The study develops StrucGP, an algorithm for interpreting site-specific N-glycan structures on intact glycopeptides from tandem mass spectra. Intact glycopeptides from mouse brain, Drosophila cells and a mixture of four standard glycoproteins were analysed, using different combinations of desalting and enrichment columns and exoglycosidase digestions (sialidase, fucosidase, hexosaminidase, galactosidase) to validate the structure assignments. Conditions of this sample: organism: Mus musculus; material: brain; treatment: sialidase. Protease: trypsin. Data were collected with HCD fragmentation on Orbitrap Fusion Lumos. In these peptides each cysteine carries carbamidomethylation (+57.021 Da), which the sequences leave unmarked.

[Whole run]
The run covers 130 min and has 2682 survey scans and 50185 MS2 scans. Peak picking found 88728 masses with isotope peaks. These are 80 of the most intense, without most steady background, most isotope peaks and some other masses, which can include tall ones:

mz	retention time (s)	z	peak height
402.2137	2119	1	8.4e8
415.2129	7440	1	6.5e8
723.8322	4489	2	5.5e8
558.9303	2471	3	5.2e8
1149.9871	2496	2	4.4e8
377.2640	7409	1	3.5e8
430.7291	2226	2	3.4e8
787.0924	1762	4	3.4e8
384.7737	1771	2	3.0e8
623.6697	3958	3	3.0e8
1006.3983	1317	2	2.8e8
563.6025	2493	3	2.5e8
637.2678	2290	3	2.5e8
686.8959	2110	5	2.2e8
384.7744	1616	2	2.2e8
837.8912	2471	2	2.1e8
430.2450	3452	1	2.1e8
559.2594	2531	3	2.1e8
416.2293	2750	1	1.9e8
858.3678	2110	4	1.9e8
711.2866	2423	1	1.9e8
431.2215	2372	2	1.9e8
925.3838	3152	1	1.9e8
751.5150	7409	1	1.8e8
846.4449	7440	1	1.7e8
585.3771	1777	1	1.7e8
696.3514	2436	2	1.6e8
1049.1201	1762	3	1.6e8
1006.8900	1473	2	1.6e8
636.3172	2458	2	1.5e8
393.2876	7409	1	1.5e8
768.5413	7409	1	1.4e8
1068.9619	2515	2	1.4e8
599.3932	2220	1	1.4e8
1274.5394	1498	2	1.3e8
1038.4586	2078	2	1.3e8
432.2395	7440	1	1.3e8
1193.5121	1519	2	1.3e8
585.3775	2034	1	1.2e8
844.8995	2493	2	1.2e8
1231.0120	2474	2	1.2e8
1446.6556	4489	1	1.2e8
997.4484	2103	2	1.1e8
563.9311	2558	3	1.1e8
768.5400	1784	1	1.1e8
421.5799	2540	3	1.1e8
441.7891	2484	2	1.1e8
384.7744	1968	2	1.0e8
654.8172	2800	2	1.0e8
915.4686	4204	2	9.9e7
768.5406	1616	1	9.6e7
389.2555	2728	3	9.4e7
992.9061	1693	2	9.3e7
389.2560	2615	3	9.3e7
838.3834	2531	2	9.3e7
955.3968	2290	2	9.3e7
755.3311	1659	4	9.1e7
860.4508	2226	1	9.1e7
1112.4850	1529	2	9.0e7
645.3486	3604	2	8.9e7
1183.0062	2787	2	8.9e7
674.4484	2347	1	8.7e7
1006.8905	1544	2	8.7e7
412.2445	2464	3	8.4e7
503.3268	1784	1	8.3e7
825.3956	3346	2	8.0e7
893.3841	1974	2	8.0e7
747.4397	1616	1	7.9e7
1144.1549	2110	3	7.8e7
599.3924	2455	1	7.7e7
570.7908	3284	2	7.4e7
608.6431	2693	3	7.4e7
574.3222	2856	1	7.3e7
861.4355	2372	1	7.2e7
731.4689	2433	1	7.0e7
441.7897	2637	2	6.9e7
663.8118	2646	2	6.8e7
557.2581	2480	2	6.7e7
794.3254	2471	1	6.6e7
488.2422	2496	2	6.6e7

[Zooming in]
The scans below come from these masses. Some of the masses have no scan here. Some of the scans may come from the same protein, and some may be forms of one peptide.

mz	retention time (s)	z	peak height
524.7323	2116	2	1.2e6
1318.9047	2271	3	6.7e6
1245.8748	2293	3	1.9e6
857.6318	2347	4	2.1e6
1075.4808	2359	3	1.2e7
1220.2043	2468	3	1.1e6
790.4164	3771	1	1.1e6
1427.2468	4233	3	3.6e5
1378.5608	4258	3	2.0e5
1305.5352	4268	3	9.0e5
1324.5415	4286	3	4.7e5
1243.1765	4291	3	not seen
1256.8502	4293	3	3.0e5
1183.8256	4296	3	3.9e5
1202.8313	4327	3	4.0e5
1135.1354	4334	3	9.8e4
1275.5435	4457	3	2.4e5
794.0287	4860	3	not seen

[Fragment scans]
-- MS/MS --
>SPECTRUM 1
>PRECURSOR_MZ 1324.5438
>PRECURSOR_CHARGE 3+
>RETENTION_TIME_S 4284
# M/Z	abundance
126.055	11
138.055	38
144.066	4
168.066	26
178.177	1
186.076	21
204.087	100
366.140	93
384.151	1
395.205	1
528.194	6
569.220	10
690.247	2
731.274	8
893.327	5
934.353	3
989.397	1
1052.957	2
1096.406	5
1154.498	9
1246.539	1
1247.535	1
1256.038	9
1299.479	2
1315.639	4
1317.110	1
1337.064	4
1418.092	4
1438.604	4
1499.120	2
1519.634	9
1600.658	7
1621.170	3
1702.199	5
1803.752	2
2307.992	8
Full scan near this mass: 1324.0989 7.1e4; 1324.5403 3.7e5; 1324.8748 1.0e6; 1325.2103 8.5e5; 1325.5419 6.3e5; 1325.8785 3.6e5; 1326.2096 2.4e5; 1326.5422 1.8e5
Peptide: unknown

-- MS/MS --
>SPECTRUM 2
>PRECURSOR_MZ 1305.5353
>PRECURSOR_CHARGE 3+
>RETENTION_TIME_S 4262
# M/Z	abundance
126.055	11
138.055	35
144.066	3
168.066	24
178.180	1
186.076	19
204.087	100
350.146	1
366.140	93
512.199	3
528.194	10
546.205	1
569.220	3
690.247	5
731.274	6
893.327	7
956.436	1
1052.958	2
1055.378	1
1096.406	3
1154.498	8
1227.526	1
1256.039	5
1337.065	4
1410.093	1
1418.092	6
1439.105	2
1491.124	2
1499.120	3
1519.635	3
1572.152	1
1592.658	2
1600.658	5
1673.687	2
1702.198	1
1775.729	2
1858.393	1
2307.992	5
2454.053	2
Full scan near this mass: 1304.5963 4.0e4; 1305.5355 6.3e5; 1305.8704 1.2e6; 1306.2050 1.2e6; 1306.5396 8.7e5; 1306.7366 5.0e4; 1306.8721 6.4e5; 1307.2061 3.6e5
Peptide: unidentified

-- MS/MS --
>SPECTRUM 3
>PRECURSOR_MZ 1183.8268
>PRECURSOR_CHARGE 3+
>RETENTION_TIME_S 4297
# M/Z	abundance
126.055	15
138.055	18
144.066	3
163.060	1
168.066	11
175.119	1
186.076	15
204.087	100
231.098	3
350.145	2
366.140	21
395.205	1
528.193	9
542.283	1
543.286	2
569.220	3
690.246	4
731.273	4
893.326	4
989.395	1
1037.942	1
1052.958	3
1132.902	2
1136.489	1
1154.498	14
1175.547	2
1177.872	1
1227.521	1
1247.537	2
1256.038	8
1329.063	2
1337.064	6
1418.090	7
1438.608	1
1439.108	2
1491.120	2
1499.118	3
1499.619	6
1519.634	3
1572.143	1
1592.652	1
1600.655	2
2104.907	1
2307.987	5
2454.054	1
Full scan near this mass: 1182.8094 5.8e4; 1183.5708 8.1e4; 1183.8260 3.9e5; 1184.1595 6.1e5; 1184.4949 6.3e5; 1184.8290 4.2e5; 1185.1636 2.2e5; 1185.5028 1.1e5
Peptide: unidentified

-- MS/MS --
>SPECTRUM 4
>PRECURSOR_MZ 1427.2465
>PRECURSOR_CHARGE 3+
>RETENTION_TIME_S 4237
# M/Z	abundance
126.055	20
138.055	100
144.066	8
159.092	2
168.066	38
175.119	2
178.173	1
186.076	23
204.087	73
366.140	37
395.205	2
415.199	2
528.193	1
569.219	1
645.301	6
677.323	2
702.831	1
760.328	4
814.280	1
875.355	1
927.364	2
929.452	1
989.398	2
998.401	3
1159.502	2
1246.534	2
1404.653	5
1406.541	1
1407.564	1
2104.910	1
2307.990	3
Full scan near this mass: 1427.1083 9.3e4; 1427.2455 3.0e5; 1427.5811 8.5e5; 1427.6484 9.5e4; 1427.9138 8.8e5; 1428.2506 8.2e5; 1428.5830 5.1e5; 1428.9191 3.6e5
Peptide: LDWLGNCSGLNDDSYGYR carrying about 2175 Da of N-glycan of unsettled composition
Match probability: 90%
Source protein: Sodium/potassium-transporting ATPase subunit beta-1 (Atp1b1, P14094)
Explained peaks:
y1 175.119
y3 395.205
y5 645.301
y6 760.328
y7 875.355
y8 989.398
y10 1159.502
y11 1246.534
b3 415.199
oxonium HexNAc fragment 138.055
oxonium HexNAc fragment 144.066
oxonium HexNAc-2H2O 168.066
oxonium HexNAc-H2O 186.076
oxonium HexNAc 204.087
oxonium HexHexNAc 366.140
oxonium Hex2HexNAc 528.193
Y0 2104.910
Y1 2307.990
imm W 159.092

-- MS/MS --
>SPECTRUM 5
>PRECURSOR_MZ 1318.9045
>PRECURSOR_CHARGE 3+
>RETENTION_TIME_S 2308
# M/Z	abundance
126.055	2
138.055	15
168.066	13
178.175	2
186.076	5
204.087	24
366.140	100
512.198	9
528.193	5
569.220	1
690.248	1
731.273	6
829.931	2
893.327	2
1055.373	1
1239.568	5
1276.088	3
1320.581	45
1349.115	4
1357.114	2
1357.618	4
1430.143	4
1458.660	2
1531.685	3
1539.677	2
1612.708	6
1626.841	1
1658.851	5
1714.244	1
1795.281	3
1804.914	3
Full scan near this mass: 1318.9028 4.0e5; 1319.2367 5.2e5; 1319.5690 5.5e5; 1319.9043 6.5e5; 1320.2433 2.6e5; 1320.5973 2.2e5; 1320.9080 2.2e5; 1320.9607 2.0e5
Peptide: none found

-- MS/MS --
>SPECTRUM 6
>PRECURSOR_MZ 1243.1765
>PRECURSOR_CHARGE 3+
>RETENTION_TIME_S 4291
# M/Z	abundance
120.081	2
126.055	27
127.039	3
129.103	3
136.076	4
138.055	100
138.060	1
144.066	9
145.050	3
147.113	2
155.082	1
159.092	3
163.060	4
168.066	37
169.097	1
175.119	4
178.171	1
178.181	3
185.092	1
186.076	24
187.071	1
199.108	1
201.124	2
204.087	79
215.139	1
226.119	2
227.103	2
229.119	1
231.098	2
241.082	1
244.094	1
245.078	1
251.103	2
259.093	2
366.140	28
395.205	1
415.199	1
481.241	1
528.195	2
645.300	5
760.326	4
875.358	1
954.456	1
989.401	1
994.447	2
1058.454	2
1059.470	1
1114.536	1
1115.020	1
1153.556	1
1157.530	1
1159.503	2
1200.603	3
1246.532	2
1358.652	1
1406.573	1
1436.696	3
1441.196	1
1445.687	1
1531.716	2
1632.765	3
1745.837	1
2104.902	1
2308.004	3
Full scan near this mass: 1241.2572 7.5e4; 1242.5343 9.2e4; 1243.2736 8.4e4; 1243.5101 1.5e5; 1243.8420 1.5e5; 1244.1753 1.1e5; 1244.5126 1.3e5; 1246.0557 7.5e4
Peptide: LDWLGNCSGLNDDSYGYR, glycosylated (about 1623 Da of glycan, composition uncertain)
Match probability: 90%
Source protein: Sodium/potassium-transporting ATPase subunit beta-1 (Atp1b1, P14094)
Explained peaks:
y1 175.119
y3 395.205
y5 645.300
y6 760.326
y7 875.358
y8 989.401
y10 1159.503
y11 1246.532
y12 1406.573
b2 229.119
b3 415.199
a2 201.124
oxonium HexNAc fragment 138.055
oxonium HexNAc fragment 144.066
oxonium HexNAc-2H2O 168.066
oxonium HexNAc-H2O 186.076
oxonium HexNAc 204.087
oxonium HexHexNAc 366.140
oxonium Hex2HexNAc 528.195
Y0 2104.902
Y1 2308.004
int SY 251.103
imm Y 136.076
imm W 159.092

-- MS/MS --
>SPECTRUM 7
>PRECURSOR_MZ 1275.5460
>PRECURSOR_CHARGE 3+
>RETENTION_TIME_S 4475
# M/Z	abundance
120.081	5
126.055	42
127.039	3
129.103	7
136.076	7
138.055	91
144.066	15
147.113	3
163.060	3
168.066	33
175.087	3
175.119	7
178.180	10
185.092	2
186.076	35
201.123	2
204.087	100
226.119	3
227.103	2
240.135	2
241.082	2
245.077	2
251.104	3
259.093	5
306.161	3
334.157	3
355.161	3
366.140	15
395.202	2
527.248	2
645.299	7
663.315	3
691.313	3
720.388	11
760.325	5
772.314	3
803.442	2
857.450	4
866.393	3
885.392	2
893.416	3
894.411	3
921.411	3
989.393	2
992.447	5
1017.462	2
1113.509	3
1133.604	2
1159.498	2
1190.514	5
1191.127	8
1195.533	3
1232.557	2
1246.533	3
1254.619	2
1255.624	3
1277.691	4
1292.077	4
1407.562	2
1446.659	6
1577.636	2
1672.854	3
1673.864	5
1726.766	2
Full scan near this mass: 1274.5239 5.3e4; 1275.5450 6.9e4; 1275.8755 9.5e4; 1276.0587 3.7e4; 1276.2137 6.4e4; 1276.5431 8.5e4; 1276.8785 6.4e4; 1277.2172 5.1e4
Peptide: none found

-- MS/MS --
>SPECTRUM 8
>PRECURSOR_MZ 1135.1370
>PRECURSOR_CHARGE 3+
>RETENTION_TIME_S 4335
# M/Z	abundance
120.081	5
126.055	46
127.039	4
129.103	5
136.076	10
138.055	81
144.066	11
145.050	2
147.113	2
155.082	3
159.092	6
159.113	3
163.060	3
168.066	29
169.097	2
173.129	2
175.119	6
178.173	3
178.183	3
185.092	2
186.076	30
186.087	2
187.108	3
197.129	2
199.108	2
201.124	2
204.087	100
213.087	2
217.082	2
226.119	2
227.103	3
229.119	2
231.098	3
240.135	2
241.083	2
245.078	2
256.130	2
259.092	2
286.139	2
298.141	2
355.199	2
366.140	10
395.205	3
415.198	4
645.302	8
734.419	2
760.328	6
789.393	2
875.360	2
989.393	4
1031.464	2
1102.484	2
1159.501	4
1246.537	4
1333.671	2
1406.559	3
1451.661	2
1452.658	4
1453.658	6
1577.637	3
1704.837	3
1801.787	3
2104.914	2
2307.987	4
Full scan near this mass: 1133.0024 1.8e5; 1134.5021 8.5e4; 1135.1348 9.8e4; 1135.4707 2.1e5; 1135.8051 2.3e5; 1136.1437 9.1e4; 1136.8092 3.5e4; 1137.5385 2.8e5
Peptide: LDWLGN(HexNAc4Hex3)CSGLNDDSYGYR
Match probability: 90%
Source protein: Sodium/potassium-transporting ATPase subunit beta-1 (Atp1b1, P14094)
Explained peaks:
y1 175.119
y3 395.205
y5 645.302
y6 760.328
y7 875.360
y8 989.393
y9 1102.484
y10 1159.501
y11 1246.537
y12 1406.559
y14 1577.637
b2 229.119
b3 415.198
a2 201.124
oxonium HexNAc fragment 138.055
oxonium HexNAc fragment 144.066
oxonium HexNAc-2H2O 168.066
oxonium HexNAc-H2O 186.076
oxonium HexNAc 204.087
oxonium HexHexNAc 366.140
Y0 2104.914
Y1 2307.987
imm Y 136.076
imm W 159.092

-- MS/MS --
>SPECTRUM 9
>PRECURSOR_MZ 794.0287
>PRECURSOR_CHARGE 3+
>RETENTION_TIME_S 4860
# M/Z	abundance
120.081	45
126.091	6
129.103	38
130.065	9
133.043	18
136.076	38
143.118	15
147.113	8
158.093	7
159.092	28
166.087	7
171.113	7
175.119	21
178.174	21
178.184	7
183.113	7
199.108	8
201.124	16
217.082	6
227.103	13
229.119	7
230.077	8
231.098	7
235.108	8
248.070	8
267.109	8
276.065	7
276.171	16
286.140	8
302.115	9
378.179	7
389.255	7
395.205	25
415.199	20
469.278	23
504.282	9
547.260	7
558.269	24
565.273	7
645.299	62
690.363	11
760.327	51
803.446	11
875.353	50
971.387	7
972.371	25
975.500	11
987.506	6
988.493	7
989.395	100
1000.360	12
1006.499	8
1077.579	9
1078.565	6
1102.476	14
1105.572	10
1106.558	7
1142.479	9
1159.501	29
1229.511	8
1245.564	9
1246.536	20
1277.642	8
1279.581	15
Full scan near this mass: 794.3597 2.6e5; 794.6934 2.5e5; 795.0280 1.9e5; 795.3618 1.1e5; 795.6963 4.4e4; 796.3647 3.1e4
Peptide: FKLDWLGNCSGLNDDSYGYR
Match probability: 99%
Source protein: Sodium/potassium-transporting ATPase subunit beta-1 (Atp1b1, P14094)
Explained peaks:
y1 175.119
y3 395.205
y4 558.269
y5 645.299
y6 760.327
y7 875.353
y8 989.395
y9 1102.476
y10 1159.501
y11 1246.536
b2 276.171
b3 389.255
b4 504.282
b5 690.363
b6 803.446
y1-17 158.093
y3-17 378.179
y8-18 971.387
y8-17 972.371
y10-17 1142.479
y11-17 1229.511
int LG-28 143.118
int LG 171.113
int LD-28 201.124
int LD 229.119
int ND 230.077
int CS 248.070
int DW 302.115
int LDW 415.199
imm F 120.081
imm C(cam) 133.043
imm Y 136.076
imm W 159.092

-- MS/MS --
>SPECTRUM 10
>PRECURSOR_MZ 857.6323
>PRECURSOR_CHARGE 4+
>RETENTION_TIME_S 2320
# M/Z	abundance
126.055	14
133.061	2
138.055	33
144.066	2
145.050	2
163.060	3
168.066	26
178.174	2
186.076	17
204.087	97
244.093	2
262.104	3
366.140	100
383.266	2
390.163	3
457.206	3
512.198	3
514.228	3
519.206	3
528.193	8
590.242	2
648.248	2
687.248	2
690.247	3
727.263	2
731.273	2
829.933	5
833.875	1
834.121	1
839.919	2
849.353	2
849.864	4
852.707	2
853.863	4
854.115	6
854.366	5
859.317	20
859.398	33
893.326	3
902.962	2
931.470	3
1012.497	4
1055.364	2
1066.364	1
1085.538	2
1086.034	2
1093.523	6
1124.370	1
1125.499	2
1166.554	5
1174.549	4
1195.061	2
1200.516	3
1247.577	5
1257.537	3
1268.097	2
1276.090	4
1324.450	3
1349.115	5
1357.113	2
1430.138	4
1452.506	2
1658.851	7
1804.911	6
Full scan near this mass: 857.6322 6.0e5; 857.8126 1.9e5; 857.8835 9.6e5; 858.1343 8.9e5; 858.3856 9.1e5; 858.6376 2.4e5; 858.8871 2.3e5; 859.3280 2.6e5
Peptide: unidentified

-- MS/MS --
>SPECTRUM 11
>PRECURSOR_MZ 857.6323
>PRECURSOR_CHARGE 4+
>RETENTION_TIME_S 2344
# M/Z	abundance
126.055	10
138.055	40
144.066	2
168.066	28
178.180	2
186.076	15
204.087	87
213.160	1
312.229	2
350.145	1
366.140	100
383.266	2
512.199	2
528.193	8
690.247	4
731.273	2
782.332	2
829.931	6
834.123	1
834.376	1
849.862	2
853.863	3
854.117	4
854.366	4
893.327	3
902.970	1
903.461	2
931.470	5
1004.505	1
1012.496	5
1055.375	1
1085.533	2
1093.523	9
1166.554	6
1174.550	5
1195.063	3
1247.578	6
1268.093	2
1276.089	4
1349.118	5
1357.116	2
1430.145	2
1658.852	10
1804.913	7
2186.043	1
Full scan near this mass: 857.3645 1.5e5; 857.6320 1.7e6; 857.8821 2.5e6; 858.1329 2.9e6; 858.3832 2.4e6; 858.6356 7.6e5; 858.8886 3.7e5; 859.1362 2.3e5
Peptide: no reliable match

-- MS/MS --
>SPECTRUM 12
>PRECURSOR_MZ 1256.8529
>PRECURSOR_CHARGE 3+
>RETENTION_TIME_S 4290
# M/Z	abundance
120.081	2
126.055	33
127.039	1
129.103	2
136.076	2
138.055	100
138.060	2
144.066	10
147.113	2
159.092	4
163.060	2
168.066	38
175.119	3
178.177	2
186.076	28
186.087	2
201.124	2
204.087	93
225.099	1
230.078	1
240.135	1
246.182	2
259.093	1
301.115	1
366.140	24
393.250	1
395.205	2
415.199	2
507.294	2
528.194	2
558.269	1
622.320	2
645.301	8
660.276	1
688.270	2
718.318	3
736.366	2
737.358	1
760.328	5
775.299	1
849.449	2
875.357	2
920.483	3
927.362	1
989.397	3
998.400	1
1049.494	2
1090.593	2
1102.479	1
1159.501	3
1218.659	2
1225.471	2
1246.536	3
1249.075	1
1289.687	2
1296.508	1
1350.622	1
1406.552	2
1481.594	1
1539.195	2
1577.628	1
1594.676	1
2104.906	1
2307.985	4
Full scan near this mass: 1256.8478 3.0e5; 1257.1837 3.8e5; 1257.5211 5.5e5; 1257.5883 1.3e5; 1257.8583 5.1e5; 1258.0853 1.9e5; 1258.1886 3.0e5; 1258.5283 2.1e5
Peptide: LDWLGNCSGLNDDSYGYR carrying about 1664 Da of N-glycan of unsettled composition
Match probability: 90%
Source protein: Sodium/potassium-transporting ATPase subunit beta-1 (Atp1b1, P14094)
Explained peaks:
y1 175.119
y3 395.205
y4 558.269
y5 645.301
y6 760.328
y7 875.357
y8 989.397
y9 1102.479
y10 1159.501
y11 1246.536
y12 1406.552
y14 1577.628
b3 415.199
a2 201.124
oxonium HexNAc fragment 138.055
oxonium HexNAc fragment 144.066
oxonium HexNAc-2H2O 168.066
oxonium HexNAc-H2O 186.076
oxonium HexNAc 204.087
oxonium HexHexNAc 366.140
oxonium Hex2HexNAc 528.194
Y0 2104.906
Y1 2307.985
int ND 230.078
imm Y 136.076
imm W 159.092

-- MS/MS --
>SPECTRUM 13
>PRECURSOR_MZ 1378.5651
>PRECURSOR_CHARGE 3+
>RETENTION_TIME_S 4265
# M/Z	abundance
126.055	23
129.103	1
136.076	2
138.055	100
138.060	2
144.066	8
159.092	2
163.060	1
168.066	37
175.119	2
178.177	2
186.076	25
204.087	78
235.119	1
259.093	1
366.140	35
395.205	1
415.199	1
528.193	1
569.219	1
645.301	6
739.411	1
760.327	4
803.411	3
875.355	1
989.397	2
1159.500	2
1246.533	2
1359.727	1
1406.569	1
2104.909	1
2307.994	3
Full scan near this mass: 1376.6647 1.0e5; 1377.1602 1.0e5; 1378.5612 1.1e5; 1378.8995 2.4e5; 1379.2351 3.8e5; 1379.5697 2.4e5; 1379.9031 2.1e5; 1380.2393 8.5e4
Peptide: LDWLGNCSGLNDDSYGYR plus an N-glycan near 2029 Da; its composition is open
Match probability: 90%
Source protein: Sodium/potassium-transporting ATPase subunit beta-1 (Atp1b1, P14094)
Explained peaks:
y1 175.119
y3 395.205
y5 645.301
y6 760.327
y7 875.355
y8 989.397
y10 1159.500
y11 1246.533
y12 1406.569
b3 415.199
oxonium HexNAc fragment 138.055
oxonium HexNAc fragment 144.066
oxonium HexNAc-2H2O 168.066
oxonium HexNAc-H2O 186.076
oxonium HexNAc 204.087
oxonium HexHexNAc 366.140
oxonium Hex2HexNAc 528.193
Y0 2104.909
Y1 2307.994
imm Y 136.076
imm W 159.092

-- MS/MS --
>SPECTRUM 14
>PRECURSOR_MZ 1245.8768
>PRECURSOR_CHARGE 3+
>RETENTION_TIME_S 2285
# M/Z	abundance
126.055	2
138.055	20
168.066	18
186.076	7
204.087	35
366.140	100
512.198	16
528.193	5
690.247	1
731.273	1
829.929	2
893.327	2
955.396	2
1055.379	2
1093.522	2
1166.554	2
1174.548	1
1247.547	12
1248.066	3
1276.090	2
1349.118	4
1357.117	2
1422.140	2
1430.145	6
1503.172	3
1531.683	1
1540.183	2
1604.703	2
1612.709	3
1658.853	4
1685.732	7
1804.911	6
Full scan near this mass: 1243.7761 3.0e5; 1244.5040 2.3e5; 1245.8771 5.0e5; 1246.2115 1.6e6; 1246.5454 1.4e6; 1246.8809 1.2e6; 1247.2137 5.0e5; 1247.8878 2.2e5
Peptide: no peptide assigned

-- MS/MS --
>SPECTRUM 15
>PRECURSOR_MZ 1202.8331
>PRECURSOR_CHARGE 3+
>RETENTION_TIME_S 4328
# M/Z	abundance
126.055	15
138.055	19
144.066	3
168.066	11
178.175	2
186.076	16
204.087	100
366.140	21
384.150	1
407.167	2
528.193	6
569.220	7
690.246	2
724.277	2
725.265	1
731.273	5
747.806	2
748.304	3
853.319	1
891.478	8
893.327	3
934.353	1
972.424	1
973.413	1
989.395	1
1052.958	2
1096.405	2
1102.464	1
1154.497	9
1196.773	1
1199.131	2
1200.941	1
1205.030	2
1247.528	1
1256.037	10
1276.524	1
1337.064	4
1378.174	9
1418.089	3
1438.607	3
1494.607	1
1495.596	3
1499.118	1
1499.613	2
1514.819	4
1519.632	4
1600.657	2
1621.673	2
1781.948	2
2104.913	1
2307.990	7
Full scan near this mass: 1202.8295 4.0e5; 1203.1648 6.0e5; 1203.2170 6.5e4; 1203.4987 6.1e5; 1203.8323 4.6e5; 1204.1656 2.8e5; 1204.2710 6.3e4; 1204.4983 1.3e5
Peptide: unknown

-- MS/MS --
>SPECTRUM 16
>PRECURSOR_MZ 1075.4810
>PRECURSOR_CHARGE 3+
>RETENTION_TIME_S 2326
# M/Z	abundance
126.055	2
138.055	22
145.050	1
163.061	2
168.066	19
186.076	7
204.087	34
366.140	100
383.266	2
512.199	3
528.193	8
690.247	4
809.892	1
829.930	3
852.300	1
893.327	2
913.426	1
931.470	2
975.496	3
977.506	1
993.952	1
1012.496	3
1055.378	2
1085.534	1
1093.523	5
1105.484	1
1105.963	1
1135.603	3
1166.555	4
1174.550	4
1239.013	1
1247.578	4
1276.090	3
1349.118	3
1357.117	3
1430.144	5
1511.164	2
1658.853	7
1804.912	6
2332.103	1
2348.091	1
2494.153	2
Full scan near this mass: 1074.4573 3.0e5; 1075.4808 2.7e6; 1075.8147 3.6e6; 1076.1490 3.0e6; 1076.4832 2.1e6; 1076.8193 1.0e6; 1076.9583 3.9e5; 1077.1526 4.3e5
Peptide: unknown

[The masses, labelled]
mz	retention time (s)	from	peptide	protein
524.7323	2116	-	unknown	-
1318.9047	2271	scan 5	unknown	-
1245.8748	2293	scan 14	unknown	-
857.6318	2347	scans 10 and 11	unknown	-
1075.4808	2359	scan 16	unknown	-
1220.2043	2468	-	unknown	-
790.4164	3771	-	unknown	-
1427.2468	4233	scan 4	LDWLGNCSGLNDDSYGYR, glycosylated (about 2175 Da of glycan, composition uncertain)	Atp1b1
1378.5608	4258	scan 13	LDWLGNCSGLNDDSYGYR, glycosylated (about 2029 Da of glycan, composition uncertain)	Atp1b1
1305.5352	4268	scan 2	unknown	-
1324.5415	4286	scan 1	unknown	-
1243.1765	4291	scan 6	LDWLGNCSGLNDDSYGYR, glycosylated (about 1623 Da of glycan, composition uncertain)	Atp1b1
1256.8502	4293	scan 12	LDWLGNCSGLNDDSYGYR with an N-glycan of about 1664 Da, composition not settled	Atp1b1
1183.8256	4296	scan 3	unknown	-
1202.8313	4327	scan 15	unknown	-
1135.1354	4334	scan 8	LDWLGN(HexNAc4Hex3)CSGLNDDSYGYR	Atp1b1
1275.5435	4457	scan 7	unknown	-
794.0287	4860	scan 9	FKLDWLGNCSGLNDDSYGYR	Atp1b1

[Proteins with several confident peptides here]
- Scans 4, 6, 8, 9, 12 and 13: 2 peptides of Sodium/potassium-transporting ATPase subunit beta-1 (Atp1b1, P14094). These scans cover residues 151-170 of its 304 residues.